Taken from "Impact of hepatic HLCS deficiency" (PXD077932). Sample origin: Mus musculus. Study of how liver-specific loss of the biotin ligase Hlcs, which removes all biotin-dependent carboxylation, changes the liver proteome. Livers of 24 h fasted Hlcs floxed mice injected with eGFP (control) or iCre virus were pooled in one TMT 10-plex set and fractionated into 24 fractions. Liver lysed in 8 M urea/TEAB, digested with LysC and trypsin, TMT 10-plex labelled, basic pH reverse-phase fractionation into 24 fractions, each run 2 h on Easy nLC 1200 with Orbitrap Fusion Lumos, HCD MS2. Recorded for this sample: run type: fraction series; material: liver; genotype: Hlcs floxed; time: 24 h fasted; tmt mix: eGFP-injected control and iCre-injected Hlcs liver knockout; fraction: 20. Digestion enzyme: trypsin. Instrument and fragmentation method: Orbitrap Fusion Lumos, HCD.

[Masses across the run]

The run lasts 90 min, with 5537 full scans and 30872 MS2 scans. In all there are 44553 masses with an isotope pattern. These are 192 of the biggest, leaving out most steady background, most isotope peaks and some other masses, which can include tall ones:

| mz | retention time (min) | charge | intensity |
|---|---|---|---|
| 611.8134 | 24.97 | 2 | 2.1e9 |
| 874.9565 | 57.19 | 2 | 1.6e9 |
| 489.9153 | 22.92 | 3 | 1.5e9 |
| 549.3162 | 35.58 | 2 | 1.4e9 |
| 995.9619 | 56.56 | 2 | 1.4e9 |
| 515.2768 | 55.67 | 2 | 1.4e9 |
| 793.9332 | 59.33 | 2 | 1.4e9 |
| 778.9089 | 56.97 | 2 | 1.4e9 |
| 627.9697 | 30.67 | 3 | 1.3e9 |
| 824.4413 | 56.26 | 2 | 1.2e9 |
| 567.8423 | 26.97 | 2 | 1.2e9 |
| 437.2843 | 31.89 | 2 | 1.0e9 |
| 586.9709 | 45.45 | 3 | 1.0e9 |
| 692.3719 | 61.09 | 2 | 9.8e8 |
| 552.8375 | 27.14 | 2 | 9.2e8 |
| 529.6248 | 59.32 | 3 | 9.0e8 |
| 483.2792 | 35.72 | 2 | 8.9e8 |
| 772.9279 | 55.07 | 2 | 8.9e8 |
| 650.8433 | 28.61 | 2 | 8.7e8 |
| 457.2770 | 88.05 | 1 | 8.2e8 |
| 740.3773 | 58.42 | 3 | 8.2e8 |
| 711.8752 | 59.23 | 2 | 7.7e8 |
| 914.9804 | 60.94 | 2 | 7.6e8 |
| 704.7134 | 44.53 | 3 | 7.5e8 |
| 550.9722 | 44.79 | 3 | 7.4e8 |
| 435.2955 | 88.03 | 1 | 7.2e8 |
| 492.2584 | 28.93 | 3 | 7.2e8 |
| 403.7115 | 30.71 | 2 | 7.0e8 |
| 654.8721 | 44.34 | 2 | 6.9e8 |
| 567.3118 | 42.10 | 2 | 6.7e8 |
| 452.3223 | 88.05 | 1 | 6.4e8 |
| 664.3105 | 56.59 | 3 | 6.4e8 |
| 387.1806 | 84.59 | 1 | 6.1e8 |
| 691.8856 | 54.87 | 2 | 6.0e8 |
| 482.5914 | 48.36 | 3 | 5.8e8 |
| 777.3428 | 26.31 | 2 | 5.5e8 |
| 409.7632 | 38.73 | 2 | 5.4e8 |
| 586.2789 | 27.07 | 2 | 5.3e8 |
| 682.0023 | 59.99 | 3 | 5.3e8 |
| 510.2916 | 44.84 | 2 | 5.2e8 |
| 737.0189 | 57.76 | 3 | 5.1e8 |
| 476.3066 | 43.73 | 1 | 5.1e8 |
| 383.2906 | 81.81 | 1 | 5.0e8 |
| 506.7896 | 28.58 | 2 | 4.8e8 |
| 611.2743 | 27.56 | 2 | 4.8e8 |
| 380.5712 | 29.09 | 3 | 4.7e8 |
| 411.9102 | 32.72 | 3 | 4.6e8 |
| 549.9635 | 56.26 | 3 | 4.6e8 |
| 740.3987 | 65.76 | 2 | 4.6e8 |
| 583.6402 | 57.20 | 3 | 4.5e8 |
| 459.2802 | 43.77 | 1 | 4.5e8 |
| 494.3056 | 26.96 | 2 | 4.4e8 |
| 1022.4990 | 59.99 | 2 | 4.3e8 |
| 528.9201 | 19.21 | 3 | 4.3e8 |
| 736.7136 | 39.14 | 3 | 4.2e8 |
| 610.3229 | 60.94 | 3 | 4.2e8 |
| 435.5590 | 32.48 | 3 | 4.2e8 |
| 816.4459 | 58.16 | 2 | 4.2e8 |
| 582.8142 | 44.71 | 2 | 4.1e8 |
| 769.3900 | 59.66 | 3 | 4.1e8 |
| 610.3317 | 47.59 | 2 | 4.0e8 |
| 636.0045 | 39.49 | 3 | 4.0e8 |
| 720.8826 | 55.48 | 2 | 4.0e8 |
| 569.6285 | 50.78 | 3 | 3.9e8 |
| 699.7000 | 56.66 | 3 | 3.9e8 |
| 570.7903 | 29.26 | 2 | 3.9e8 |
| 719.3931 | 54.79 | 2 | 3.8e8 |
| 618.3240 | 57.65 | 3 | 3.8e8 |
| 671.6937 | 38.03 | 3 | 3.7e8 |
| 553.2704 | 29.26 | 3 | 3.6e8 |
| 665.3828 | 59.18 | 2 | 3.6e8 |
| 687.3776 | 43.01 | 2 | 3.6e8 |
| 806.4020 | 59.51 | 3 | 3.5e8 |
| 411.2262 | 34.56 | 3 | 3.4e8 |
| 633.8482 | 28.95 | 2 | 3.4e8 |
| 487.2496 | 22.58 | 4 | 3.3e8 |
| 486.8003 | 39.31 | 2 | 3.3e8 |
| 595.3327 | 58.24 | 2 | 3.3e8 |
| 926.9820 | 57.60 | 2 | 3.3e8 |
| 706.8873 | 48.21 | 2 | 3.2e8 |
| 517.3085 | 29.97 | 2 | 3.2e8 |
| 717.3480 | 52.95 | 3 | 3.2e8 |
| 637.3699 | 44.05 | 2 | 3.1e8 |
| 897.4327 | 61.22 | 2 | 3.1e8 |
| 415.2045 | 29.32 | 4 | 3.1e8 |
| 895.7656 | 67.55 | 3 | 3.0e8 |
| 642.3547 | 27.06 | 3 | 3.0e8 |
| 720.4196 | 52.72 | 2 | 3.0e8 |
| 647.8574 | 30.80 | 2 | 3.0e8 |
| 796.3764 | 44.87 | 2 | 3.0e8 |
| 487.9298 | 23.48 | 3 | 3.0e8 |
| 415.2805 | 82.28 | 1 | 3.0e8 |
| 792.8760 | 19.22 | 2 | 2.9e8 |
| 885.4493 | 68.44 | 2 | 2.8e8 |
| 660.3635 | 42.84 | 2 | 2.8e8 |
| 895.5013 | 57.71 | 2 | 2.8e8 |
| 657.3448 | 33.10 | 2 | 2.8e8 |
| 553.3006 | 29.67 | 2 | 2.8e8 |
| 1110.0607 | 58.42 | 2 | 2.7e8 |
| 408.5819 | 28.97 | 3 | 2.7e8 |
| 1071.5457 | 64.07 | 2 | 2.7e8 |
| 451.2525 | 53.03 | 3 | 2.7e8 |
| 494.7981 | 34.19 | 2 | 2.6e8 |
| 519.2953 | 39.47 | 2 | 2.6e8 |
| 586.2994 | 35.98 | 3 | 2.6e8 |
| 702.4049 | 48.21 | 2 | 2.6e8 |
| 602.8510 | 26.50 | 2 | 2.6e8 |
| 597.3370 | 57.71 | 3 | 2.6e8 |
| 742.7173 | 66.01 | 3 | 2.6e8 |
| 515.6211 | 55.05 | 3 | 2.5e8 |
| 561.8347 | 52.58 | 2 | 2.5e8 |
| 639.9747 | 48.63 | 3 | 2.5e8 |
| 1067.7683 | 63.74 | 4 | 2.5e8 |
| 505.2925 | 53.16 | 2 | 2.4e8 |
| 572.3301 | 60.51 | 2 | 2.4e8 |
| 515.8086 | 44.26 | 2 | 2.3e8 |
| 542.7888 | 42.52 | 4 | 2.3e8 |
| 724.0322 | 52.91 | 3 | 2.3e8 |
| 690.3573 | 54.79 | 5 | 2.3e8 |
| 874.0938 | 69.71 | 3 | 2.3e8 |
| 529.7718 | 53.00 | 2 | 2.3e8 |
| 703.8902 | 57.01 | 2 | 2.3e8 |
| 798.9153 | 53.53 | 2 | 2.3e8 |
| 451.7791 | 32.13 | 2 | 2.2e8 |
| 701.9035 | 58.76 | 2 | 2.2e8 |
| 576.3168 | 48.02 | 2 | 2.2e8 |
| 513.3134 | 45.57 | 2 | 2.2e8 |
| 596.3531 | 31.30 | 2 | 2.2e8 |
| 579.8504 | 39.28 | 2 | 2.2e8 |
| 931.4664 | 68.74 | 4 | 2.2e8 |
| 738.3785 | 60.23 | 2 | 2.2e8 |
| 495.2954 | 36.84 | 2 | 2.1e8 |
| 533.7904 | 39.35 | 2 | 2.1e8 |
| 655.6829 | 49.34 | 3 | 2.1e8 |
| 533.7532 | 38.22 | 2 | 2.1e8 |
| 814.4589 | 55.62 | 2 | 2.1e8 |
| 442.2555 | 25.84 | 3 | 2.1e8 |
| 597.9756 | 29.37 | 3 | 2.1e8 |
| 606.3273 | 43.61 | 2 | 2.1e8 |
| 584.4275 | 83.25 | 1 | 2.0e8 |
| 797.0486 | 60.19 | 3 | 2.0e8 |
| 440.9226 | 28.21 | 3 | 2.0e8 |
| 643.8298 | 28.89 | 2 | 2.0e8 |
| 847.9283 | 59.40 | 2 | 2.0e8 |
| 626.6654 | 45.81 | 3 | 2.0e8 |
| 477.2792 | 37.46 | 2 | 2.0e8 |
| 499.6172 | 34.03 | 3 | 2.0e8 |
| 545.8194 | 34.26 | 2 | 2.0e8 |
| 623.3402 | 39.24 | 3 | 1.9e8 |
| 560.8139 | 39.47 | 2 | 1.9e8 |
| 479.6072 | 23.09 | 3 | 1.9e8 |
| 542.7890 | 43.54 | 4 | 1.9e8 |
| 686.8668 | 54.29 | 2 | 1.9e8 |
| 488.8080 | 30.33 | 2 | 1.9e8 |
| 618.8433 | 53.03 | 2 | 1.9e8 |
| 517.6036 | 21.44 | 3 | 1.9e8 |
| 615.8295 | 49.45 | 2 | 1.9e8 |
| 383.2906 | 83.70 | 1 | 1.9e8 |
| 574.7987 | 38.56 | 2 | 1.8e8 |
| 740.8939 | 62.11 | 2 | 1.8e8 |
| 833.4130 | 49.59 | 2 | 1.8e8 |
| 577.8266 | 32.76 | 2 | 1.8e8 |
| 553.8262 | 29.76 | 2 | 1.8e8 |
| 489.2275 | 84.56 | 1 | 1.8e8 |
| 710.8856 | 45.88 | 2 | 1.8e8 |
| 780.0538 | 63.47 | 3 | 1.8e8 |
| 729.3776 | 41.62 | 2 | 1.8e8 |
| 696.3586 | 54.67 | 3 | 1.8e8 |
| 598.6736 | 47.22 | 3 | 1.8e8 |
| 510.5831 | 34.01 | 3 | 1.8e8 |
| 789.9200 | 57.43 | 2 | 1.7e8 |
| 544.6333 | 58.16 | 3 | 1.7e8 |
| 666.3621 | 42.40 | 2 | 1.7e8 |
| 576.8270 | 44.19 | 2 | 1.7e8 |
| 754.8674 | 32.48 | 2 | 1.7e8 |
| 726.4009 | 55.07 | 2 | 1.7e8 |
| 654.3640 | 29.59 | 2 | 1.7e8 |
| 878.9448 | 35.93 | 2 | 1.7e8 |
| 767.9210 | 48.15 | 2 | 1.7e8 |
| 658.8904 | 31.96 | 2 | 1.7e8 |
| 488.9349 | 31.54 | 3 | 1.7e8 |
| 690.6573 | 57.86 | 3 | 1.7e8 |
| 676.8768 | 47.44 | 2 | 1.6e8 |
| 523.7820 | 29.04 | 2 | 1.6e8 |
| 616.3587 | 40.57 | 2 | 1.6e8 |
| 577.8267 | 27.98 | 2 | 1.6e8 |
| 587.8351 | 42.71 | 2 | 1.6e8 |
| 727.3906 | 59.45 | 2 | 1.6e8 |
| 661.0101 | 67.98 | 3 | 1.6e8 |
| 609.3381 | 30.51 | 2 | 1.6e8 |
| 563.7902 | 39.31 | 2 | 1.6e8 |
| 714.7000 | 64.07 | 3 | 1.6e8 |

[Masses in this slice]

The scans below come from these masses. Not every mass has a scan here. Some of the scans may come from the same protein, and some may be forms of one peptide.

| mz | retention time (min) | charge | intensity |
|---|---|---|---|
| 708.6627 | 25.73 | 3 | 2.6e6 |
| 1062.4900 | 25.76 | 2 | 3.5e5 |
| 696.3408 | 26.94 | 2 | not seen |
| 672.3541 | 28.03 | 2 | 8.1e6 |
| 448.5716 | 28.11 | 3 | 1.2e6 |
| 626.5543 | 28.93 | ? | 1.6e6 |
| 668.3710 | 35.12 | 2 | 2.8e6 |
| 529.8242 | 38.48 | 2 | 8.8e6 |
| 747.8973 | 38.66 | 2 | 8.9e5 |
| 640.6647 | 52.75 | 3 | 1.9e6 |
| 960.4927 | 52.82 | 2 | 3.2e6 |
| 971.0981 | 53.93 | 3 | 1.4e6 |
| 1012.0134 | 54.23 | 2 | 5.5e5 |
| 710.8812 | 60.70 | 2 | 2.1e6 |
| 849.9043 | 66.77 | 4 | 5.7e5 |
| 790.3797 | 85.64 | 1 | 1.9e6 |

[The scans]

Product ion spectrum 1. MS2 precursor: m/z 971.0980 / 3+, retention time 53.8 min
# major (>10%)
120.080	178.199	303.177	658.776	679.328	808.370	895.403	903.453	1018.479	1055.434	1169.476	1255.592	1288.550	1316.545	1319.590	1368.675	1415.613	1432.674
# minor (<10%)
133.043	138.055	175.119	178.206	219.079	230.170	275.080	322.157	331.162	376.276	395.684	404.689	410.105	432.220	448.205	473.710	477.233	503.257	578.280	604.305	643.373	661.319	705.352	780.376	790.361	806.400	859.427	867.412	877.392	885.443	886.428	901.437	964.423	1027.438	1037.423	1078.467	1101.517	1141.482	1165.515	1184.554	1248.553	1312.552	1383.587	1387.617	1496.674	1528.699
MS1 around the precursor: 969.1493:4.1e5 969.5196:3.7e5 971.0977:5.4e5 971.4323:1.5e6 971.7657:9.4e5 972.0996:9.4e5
Ions assigned: 175.119 y1 +R; 303.177 y2 +Q; 432.220 y3 +E; 503.257 y4 +A; 604.305 y5 +T; 705.352 y6 +T; 806.400 y7 +T; 903.453 y8 +P; 1018.479 y9 +D; 1165.515 y10 +M(+15.99); 1312.552 y11 +M(+15.99); 1383.587 y12 +A; 1496.674 y13 +L; 477.233 b2 +(+229.16)-SC(+57.02); 578.280 b3 +T; 679.328 b4 +T; 808.370 b5 +E; 895.403 b6 +S; 1055.434 b7 +C(+57.02); 1169.476 b8 +N; 1316.545 b9 +F; 1415.613 b10 +V; 1528.699 b11 +L; 885.443 y8-H2O; 886.428 y8-NH3; 1101.517 y10-CH4SO; 1248.553 y11-CH4SO; 1319.590 y12-CH4SO; 1432.674 y13-CH4SO; 661.319 b4-H2O; 790.361 b5-H2O; 877.392 b6-H2O; 1037.423 b7-H2O; 780.376 a5; 867.412 a6; 1027.438 a7; 1141.482 a8; 1288.550 a9; 1387.617 a10; 219.079 internal AM(+15.99); 275.080 internal C(+57.02)N; 410.105 internal M(+15.99)M(+15.99)D; 120.080 F immonium; 133.043 C(cam) immonium; 230.170 tag ion
Peptide call: (+229.16)-SC(+57.02)TTESC(+57.02)NFVLAM(+15.99)M(+15.99)DPTTTAEQR (0.99)
From: Carnitine O-palmitoyltransferase 1, liver isoform (Cpt1a, P97742)

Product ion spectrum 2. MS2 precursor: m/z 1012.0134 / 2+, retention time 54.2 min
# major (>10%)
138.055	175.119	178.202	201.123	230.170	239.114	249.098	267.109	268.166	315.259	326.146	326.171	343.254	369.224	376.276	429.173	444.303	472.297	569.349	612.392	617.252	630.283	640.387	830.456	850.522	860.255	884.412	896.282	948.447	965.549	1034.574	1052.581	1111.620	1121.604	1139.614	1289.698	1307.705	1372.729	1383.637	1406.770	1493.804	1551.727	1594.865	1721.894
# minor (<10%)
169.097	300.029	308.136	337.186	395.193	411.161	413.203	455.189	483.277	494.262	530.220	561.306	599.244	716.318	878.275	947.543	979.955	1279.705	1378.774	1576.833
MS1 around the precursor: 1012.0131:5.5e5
Ions assigned: 429.173 y4; 530.220 y5 +T; 617.252 y6 +S; 716.318 y7 +V; 884.412 y9 +PA; 1383.637 y14; 1551.727 y16 +PA; 343.254 b1 +(+229.16)-L; 472.297 b2 +E; 569.349 b3 +P; 640.387 b4 +A; 850.522 b6 +PL; 965.549 b7 +D; 1052.581 b8 +S; 1139.614 b9 +S; 1307.705 b11 +PA; 1406.770 b12 +V; 1493.804 b13 +S; 1594.865 b14 +T; 411.161 y4-H2O; 599.244 y6-H2O; 947.543 b7-H2O; 1034.574 b8-H2O; 1121.604 b9-H2O; 1289.698 b11-H2O; 1576.833 b14-H2O; 315.259 a1; 444.303 a2; 612.392 a4; 1111.620 a9; 1279.705 a11; 1378.774 a12; 169.097 internal PA; 239.114 internal TH; 249.098 internal HE-H2O; 267.109 internal HE; 268.166 internal PAV; 308.136 internal STH-H2O; 326.146 internal STH; 326.171 internal PLD; 395.193 internal EPAP; 413.203 internal PLDS; 455.189 internal STHE; 494.262 internal PAPLD; 230.170 tag ion
Peptide call: (+229.16)-LEPAPLDSSPAVSTHEGS (0.99)
From: N-acylglucosamine 2-epimerase (Renbp, P82343)

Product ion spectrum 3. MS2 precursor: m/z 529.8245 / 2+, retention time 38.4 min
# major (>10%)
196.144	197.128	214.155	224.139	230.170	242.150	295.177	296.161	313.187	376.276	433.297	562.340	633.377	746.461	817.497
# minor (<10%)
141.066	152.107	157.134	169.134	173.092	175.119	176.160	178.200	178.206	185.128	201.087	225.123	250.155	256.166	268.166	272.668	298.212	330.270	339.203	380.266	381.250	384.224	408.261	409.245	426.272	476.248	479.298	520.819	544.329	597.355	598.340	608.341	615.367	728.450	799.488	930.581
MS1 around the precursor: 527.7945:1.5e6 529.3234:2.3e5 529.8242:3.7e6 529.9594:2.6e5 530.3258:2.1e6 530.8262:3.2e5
Ions assigned: 376.276 y1 +K(+229.16); 633.377 y3 +QE; 746.461 y4 +L; 817.497 y5 +A; 242.150 b2 +LQ; 313.187 b3 +A; 426.272 b4 +L; 615.367 y3-H2O; 728.450 y4-H2O; 799.488 y5-H2O; 224.139 b2-H2O; 225.123 b2-NH3; 295.177 b3-H2O; 296.161 b3-NH3; 408.261 b4-H2O; 214.155 a2; 520.819 precursor-H2O++; 157.134 internal AL-CO; 185.128 internal AL; 230.170 tag ion
Peptide call: LQALQEK(+229.16) (0.85); another sequence or form (0.15)
From: Protein SREK1IP1 (Srek1ip1, Q4V9W2)

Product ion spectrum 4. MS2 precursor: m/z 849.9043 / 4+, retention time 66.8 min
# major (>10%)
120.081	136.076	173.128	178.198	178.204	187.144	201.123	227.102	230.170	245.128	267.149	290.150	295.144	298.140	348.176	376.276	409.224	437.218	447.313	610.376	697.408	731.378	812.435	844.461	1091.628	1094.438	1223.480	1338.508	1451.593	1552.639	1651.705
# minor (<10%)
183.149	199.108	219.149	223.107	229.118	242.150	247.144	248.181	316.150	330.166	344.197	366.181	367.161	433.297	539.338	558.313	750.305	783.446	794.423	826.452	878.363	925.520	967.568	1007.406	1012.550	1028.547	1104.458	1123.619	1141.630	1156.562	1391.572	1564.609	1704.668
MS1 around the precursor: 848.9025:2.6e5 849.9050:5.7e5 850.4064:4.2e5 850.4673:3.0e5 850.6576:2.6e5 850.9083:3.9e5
Ions assigned: 376.276 y1 +K(+229.16); 447.313 y2 +A; 610.376 y3 +Y; 697.408 y4 +S; 812.435 y5 +D; 925.520 y6 +I; 1012.550 y7 +S; 290.150 b3 +AAF; 437.218 b4 +F; 794.423 y5-H2O; 409.224 a4; 173.128 internal VT-CO; 199.108 internal PE-CO; 201.123 internal VT; 219.149 internal FV-CO; 227.102 internal PE; 229.118 internal LD; 247.144 internal FV; 267.149 internal FF-CO; 295.144 internal FF; 298.140 internal PEA; 316.150 internal SID; 330.166 internal TLD; 366.181 internal AFF; 120.081 F immonium; 136.076 Y immonium; 230.170 tag ion
Peptide call: AAFFVTLDESEQGYREEDPEASIDSYAK(+229.16) (0.90)
From: Carnitine O-palmitoyltransferase 1, liver isoform (Cpt1a, P97742)

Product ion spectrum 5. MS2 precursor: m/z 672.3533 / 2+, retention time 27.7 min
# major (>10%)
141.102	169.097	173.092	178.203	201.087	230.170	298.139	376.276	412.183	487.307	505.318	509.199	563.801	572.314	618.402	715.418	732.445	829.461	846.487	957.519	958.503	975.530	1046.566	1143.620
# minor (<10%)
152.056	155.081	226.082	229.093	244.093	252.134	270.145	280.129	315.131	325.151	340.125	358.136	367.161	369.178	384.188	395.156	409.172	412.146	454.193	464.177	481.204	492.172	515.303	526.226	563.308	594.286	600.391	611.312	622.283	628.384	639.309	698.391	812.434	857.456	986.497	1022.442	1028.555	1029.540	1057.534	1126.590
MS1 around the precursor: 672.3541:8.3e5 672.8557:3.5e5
Ions assigned: 376.276 y1 +K(+229.16); 505.318 y2 +E; 618.402 y3 +L; 732.445 y4 +N; 846.487 y5 +N; 975.530 y6 +E; 1046.566 y7 +A; 1143.620 y8 +P; 572.314 y8++; 201.087 b2 +AE; 298.139 b3 +P; 369.178 b4 +A; 487.307 y2-H2O; 600.391 y3-H2O; 715.418 y4-NH3; 829.461 y5-NH3; 957.519 y6-H2O; 958.503 y6-NH3; 1028.555 y7-H2O; 1029.540 y7-NH3; 1126.590 y8-NH3; 563.308 y8-H2O++; 563.801 y8-NH3++; 280.129 b3-H2O; 173.092 a2; 270.145 a3; 141.102 internal PA-CO; 169.097 internal PA; 226.082 internal EN-H2O; 229.093 internal NN; 244.093 internal EN; 315.131 internal AEN; 340.125 internal ENN-H2O; 358.136 internal ENN; 412.183 internal PAEN; 526.226 internal PAENN; 639.309 internal PAENNL; 230.170 tag ion
Peptide call: AEPAENNLEK(+229.16) (0.99)
From: Aquaporin-9 (Aqp9, Q9JJJ3)

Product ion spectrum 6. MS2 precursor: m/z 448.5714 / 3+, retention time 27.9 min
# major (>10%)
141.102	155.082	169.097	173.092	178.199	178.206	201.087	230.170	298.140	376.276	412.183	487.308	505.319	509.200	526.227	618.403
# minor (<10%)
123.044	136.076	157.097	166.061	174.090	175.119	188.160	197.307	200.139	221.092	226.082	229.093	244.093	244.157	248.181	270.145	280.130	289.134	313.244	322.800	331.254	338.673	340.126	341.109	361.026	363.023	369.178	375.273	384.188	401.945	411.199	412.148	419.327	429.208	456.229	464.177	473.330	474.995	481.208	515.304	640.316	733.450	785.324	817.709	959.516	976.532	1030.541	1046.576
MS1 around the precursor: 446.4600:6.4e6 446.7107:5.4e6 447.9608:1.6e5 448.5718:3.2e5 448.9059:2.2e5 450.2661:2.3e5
The same neutral mass as scan 5, in a different charge state and at about the same time. Recurring here: scan 5's b2, b3, b4, y1, y2, y3 and y7.
Ions assigned: 376.276 y1 +K(+229.16); 505.319 y2 +E; 618.403 y3 +L; 1046.576 y7; 201.087 b2 +AE; 298.140 b3 +P; 369.178 b4 +A; 487.308 y2-H2O; 244.157 y2-H2O++; 280.130 b3-H2O; 173.092 a2; 270.145 a3; 141.102 internal PA-CO; 169.097 internal PA; 226.082 internal EN-H2O; 229.093 internal NN; 244.093 internal EN; 412.183 internal PAEN; 526.227 internal PAENN; 230.170 tag ion
Peptide call: AEPAENNLEK(+229.16) (0.99)
From: Aquaporin-9 (Aqp9, Q9JJJ3)

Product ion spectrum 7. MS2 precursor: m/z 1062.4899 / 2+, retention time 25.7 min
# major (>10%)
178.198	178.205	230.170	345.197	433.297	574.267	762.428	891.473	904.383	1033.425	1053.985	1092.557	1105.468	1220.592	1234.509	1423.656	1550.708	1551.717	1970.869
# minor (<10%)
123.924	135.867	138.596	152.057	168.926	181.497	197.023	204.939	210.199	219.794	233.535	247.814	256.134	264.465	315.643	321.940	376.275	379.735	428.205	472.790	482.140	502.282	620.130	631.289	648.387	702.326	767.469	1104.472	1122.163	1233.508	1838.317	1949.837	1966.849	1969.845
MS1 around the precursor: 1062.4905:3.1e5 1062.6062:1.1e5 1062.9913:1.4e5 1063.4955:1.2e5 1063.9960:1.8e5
Ions assigned: 376.275 y1 +K(+229.16); 433.297 y2 +G; 648.387 y4 +SQ; 762.428 y6 +GG; 891.473 y7 +E; 1220.592 y10 +EAE; 1550.708 y14; 345.197 b1 +(+229.16)-D; 574.267 b3 +ND; 631.289 b4 +G; 702.326 b5 +A; 904.383 b7 +SD; 1033.425 b8 +E; 1104.472 b9 +A; 1233.508 b10 +E; 1053.985 precursor-NH3++; 230.170 tag ion; 1234.509 b10 M+1
Peptide call: (+229.16)-DNDGASDEAEEGGSQGK(+229.16) (0.99)
From: Protein phosphatase 1B (Ppm1b, Q99NF7)

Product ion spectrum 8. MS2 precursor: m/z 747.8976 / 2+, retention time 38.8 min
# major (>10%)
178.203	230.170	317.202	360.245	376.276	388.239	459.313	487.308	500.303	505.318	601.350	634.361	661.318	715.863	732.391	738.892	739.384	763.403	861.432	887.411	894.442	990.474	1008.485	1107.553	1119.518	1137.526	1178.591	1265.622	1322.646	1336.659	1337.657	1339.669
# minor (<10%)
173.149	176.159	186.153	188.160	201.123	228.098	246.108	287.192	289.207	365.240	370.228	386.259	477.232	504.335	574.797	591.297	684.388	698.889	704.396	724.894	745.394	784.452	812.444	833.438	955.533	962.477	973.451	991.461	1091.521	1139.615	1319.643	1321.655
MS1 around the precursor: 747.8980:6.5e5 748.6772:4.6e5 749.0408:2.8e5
Ions assigned: 376.276 y1 +K(+229.16); 505.318 y2 +E; 634.361 y3 +E; 763.403 y4 +E; 894.442 y5 +M; 1008.485 y6 +N; 1107.553 y7 +V; 1178.591 y8 +A; 317.202 b1 +(+229.16)-S; 388.239 b2 +A; 487.308 b3 +V; 601.350 b4 +N; 732.391 b5 +M; 861.432 b6 +E; 990.474 b7 +E; 1119.518 b8 +E; 745.394 y4-H2O; 991.461 y6-NH3; 370.228 b2-H2O; 973.451 b7-NH3; 289.207 a1; 360.245 a2; 459.313 a3; 704.396 a5; 833.438 a6; 962.477 a7; 1091.521 a8; 738.892 precursor-H2O++; 739.384 precursor-NH3++; 230.170 tag ion
Peptide call: (+229.16)-SAVNMEEEK(+229.16) (0.99)
From: Alpha-mannosidase 2 (Man2a1, P27046)

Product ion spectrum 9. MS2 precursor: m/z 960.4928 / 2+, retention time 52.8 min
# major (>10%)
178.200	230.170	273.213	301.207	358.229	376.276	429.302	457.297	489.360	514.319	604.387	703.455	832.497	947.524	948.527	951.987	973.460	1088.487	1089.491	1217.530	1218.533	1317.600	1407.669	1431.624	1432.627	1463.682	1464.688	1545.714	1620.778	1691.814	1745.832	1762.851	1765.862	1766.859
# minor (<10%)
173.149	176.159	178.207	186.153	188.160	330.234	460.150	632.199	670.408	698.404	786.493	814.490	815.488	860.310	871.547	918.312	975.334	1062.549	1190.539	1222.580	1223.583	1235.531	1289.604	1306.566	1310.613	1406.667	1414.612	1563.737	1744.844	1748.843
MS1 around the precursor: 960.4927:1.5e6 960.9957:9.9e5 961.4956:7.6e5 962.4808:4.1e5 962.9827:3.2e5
Ions assigned: 376.276 y1 +K(+229.16); 489.360 y2 +L; 604.387 y3 +D; 703.455 y4 +V; 832.497 y5 +E; 947.524 y6 +D; 1062.549 y7 +D; 1222.580 y8 +C(+57.02); 1406.667 y10 +PS; 1463.682 y11 +G; 301.207 b1 +(+229.16)-A; 358.229 b2 +G; 457.297 b3 +V; 514.319 b4 +G; 698.404 b6 +PS; 973.460 b8 +C(+57.02)D; 1088.487 b9 +D; 1217.530 b10 +E; 1431.624 b12 +VD; 814.490 y5-H2O; 273.213 a1; 330.234 a2; 429.302 a3; 670.408 a6; 951.987 precursor-NH3++; 460.150 internal PSC(+57.02)D; 230.170 tag ion; 948.527 y6 M+1; 1218.533 b10 M+1; 1223.583 y8 M+1
Peptide call: (+229.16)-AGVGPSC(+57.02)DDEVDLK(+229.16) (0.99)
From: Alpha-ketoglutarate-dependent dioxygenase FTO (Fto, Q8BGW1)

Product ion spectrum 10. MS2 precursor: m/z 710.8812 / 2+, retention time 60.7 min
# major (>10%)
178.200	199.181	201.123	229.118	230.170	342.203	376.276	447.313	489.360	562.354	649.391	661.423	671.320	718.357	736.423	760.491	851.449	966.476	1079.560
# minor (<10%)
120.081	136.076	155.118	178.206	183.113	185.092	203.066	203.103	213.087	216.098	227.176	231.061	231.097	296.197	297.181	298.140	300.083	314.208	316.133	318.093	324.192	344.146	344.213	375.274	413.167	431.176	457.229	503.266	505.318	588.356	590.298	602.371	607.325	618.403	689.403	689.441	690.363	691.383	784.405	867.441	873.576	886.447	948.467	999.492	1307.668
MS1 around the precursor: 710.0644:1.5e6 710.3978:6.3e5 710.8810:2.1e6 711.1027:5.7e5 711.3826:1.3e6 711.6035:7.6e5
Ions assigned: 376.276 y1 +K(+229.16); 562.354 y2 +W; 661.423 y3 +V; 760.491 y4 +V; 873.576 y5 +L; 231.097 b2 +TE; 213.087 b2-H2O; 203.103 a2; 300.083 internal DDS-H2O; 318.093 internal DDS; 431.176 internal DDSL; 230.170 tag ion
Peptide call: TEDDSLVVWK(+229.16) (0.99)
From: Serine/threonine-protein kinase Nek9 (Nek9, Q8K1R7)

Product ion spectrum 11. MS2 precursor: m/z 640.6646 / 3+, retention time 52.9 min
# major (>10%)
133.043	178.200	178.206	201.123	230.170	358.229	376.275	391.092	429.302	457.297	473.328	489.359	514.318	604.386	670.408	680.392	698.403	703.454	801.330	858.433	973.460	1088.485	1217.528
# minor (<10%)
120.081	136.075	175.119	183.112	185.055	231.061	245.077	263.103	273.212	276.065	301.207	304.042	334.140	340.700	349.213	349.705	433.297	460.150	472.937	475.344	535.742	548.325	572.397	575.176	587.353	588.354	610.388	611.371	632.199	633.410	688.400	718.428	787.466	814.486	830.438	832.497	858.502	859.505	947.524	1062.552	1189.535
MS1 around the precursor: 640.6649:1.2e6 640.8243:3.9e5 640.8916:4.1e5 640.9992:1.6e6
Same neutral mass as scan 9, in a different charge state and at about the same time. The peaks in common include that scan's b10, y1, y2, y3, y4, y5, y6 and y7.
Ions assigned: 376.275 y1 +K(+229.16); 489.359 y2 +L; 604.386 y3 +D; 703.454 y4 +V; 832.497 y5 +E; 947.524 y6 +D; 1062.552 y7 +D; 301.207 b1 +(+229.16)-A; 358.229 b2 +G; 457.297 b3 +V; 514.318 b4 +G; 611.371 b5 +P; 698.403 b6 +S; 858.433 b7 +C(+57.02); 973.460 b8 +D; 1088.485 b9 +D; 1217.528 b10 +E; 814.486 y5-H2O; 680.392 b6-H2O; 273.212 a1; 429.302 a3; 670.408 a6; 830.438 a7; 1189.535 a10; 231.061 internal DD; 245.077 internal DE; 276.065 internal C(+57.02)D; 391.092 internal C(+57.02)DD; 460.150 internal PSC(+57.02)D; 575.176 internal PSC(+57.02)DD; 133.043 C(cam) immonium; 230.170 tag ion
Peptide call: (+229.16)-AGVGPSC(+57.02)DDEVDLK(+229.16) (0.99)
From: Alpha-ketoglutarate-dependent dioxygenase FTO (Fto, Q8BGW1)

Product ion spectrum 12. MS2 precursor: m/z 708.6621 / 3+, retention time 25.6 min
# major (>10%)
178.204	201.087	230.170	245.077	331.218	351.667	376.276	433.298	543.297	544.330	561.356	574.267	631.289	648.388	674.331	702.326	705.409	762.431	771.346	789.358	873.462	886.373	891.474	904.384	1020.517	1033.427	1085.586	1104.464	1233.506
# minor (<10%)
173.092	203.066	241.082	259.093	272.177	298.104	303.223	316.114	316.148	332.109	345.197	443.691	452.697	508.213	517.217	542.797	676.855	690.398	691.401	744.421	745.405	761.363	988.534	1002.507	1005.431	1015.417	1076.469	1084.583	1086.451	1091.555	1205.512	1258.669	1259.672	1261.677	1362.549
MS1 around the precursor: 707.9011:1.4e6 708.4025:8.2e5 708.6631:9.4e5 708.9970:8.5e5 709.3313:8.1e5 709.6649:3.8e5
The same neutral mass as scan 7, at another charge and at about the same time. The peaks in common include scan 7's b8, b9, b10, y1, y2, y4, y6 and y7.
Ions assigned: 376.276 y1 +K(+229.16); 433.298 y2 +G; 561.356 y3 +Q; 648.388 y4 +S; 705.409 y5 +G; 762.431 y6 +G; 891.474 y7 +E; 1020.517 y8 +E; 1091.555 y9 +A; 345.197 b1 +(+229.16)-D; 574.267 b3 +ND; 631.289 b4 +G; 702.326 b5 +A; 789.358 b6 +S; 904.384 b7 +D; 1033.427 b8 +E; 1104.464 b9 +A; 1233.506 b10 +E; 1362.549 b11 +E; 544.330 y3-NH3; 744.421 y6-H2O; 745.405 y6-NH3; 873.462 y7-H2O; 1002.507 y8-H2O; 771.346 b6-H2O; 886.373 b7-H2O; 1015.417 b8-H2O; 1086.451 b9-H2O; 674.331 a5; 761.363 a6; 1005.431 a8; 1076.469 a9; 1205.512 a10; 173.092 internal EA-CO; 201.087 internal EA; 203.066 internal SD; 241.082 internal EE-H2O; 245.077 internal DE; 259.093 internal EE; 298.104 internal DEA-H2O; 316.114 internal DEA; 332.109 internal SDE; 230.170 tag ion
Peptide call: (+229.16)-DNDGASDEAEEGGSQGK(+229.16) (0.99)
From: Protein phosphatase 1B (Ppm1b, Q99NF7)

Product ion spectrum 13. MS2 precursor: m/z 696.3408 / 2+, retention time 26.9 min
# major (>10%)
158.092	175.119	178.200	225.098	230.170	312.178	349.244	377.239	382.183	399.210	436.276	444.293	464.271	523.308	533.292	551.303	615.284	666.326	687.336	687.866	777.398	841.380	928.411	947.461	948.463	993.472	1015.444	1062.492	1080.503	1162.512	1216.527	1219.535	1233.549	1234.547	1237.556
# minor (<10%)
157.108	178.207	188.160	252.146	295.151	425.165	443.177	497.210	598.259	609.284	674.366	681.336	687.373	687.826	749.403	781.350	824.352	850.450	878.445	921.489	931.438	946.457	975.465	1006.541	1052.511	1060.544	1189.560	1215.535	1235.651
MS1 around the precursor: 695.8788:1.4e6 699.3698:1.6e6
Ions assigned: 175.119 y1 +R; 312.178 y2 +H; 399.210 y3 +S; 615.284 y5 +TD; 841.380 y7 +PE; 928.411 y8 +S; 1015.444 y9 +S; 377.239 b1 +(+229.16)-F; 464.271 b2 +S; 551.303 b3 +S; 777.398 b5 +PE; 878.445 b6 +T; 993.472 b7 +D; 1080.503 b8 +S; 609.284 b9++ +H; 157.108 y1-H2O; 158.092 y1-NH3; 295.151 y2-NH3; 382.183 y3-NH3; 497.210 y4-NH3; 598.259 y5-NH3; 824.352 y7-NH3; 533.292 b3-H2O; 975.465 b7-H2O; 1062.492 b8-H2O; 349.244 a1; 436.276 a2; 523.308 a3; 749.403 a5; 850.450 a6; 1052.511 a8; 687.336 precursor-H2O++; 687.826 precursor-NH3++; 225.098 internal SH; 443.177 internal PETD; 230.170 tag ion
Peptide call: (+229.16)-FSSPETDSHR (0.99)
From: Carnitine O-palmitoyltransferase 1, liver isoform (Cpt1a, P97742)

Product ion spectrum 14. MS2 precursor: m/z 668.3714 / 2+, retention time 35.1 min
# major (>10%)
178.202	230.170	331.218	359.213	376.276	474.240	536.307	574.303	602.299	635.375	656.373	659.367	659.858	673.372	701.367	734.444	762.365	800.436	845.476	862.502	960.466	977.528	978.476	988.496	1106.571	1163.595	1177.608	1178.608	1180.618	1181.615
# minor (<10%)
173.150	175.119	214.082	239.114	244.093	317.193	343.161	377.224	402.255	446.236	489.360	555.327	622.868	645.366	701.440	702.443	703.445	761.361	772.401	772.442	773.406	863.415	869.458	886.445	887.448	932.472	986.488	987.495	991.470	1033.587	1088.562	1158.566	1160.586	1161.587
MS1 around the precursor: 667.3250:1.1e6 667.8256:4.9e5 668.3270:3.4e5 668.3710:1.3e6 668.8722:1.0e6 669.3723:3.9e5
Ions assigned: 376.276 y1 +K(+229.16); 536.307 y2 +C(+57.02); 635.375 y3 +V; 734.444 y4 +V; 862.502 y5 +Q; 977.528 y6 +D; 359.213 b1 +(+229.16)-E; 474.240 b2 +D; 602.299 b3 +Q; 701.367 b4 +V; 800.436 b5 +V; 960.466 b6 +C(+57.02); 845.476 y5-NH3; 331.218 a1; 574.303 a3; 673.372 a4; 772.442 a5; 932.472 a6; 659.367 precursor-H2O++; 659.858 precursor-NH3++; 244.093 internal DQ; 343.161 internal DQV; 230.170 tag ion
Peptide call: (+229.16)-EDQVVC(+57.02)K(+229.16) (0.99)
From: CD5 antigen-like (Cd5l, Q9QWK4)

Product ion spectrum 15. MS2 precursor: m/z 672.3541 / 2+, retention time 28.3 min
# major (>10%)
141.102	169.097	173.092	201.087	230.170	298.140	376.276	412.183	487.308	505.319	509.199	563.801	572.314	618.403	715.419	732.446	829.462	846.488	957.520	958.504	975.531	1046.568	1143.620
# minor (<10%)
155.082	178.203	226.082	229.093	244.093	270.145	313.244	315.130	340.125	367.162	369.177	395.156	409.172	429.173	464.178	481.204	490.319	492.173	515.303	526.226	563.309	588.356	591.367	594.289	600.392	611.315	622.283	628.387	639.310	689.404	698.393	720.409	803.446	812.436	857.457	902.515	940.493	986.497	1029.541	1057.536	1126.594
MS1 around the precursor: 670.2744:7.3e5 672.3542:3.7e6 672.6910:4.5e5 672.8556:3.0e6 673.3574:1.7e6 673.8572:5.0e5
Same neutral mass as scan 6, at another charge and at about the same time. Shared peaks include that scan's b2, b3, b4, y1, y2, y3 and y7.
Ions assigned: 376.276 y1 +K(+229.16); 505.319 y2 +E; 618.403 y3 +L; 732.446 y4 +N; 846.488 y5 +N; 975.531 y6 +E; 1046.568 y7 +A; 1143.620 y8 +P; 572.314 y8++; 201.087 b2 +AE; 298.140 b3 +P; 369.177 b4 +A; 487.308 y2-H2O; 600.392 y3-H2O; 715.419 y4-NH3; 829.462 y5-NH3; 957.520 y6-H2O; 958.504 y6-NH3; 1029.541 y7-NH3; 1126.594 y8-NH3; 563.309 y8-H2O++; 563.801 y8-NH3++; 173.092 a2; 270.145 a3; 141.102 internal PA-CO; 169.097 internal PA; 226.082 internal EN-H2O; 229.093 internal NN; 244.093 internal EN; 315.130 internal AEN; 412.183 internal PAEN; 429.173 internal AENN; 526.226 internal PAENN; 639.310 internal PAENNL; 230.170 tag ion
Peptide call: AEPAENNLEK(+229.16) (0.99)
From: Aquaporin-9 (Aqp9, Q9JJJ3)

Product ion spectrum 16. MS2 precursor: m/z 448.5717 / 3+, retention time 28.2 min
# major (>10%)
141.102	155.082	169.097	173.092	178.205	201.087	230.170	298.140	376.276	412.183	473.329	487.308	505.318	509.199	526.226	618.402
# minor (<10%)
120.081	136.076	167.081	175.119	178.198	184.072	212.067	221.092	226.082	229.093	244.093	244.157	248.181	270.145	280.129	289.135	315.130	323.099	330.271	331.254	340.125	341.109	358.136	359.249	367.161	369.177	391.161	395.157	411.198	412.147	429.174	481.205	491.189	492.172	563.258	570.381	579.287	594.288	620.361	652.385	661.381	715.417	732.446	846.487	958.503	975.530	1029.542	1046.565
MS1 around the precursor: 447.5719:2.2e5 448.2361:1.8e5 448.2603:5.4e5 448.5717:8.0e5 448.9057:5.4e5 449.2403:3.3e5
Same neutral mass as scan 15, at another charge and at about the same time. The peaks in common include that scan's b4, y1, y2, y3, y4, y5, y6 and y7.
Ions assigned: 376.276 y1 +K(+229.16); 505.318 y2 +E; 618.402 y3 +L; 732.446 y4 +N; 846.487 y5 +N; 975.530 y6 +E; 1046.565 y7 +A; 201.087 b2 +AE; 298.140 b3 +P; 369.177 b4 +A; 359.249 y1-NH3; 487.308 y2-H2O; 244.157 y2-H2O++; 715.417 y4-NH3; 958.503 y6-NH3; 1029.542 y7-NH3; 280.129 b3-H2O; 173.092 a2; 270.145 a3; 141.102 internal PA-CO; 169.097 internal PA; 226.082 internal EN-H2O; 229.093 internal NN; 244.093 internal EN; 315.130 internal AEN; 340.125 internal ENN-H2O; 358.136 internal ENN; 412.183 internal PAEN; 429.174 internal AENN; 526.226 internal PAENN; 230.170 tag ion
Peptide call: AEPAENNLEK(+229.16) (0.99)
From: Aquaporin-9 (Aqp9, Q9JJJ3)

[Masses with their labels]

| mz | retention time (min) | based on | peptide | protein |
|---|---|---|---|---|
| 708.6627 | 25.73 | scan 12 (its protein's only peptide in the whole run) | (+229.16)-DNDGASDEAEEGGSQGK(+229.16) | Ppm1b (rests on one peptide) |
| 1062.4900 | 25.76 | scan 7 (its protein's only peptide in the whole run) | (+229.16)-DNDGASDEAEEGGSQGK(+229.16) | Ppm1b (rests on one peptide) |
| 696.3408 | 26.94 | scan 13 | (+229.16)-FSSPETDSHR | Cpt1a |
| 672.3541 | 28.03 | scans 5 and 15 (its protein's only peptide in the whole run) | AEPAENNLEK(+229.16) | Aqp9 (rests on one peptide) |
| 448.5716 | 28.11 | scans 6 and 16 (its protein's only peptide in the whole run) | AEPAENNLEK(+229.16) | Aqp9 (rests on one peptide) |
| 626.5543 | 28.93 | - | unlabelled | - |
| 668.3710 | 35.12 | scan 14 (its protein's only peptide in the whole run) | (+229.16)-EDQVVC(+57.02)K(+229.16) | Cd5l (rests on one peptide) |
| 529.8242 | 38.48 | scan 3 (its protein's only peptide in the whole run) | LQALQEK(+229.16) | Srek1ip1 (rests on one peptide) |
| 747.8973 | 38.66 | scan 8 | (+229.16)-SAVNMEEEK(+229.16) | Man2a1 |
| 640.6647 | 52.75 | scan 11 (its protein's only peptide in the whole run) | (+229.16)-AGVGPSC(+57.02)DDEVDLK(+229.16) | Fto (rests on one peptide) |
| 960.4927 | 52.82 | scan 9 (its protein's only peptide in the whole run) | (+229.16)-AGVGPSC(+57.02)DDEVDLK(+229.16) | Fto (rests on one peptide) |
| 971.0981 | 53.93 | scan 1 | (+229.16)-SC(+57.02)TTESC(+57.02)NFVLAM(+15.99)M(+15.99)DPTTTAEQR | Cpt1a |
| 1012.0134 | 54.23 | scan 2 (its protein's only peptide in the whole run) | (+229.16)-LEPAPLDSSPAVSTHEGS | Renbp (rests on one peptide) |
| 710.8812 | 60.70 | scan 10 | TEDDSLVVWK(+229.16) | Nek9 |
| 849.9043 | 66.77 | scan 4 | AAFFVTLDESEQGYREEDPEASIDSYAK(+229.16) | Cpt1a |
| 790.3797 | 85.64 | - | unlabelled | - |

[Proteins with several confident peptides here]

- Scans 1, 4 and 13: 3 peptides of Carnitine O-palmitoyltransferase 1, liver isoform (Cpt1a, P97742). These scans cover residues 414-441, 607-629 and 740-749 of its 773 residues.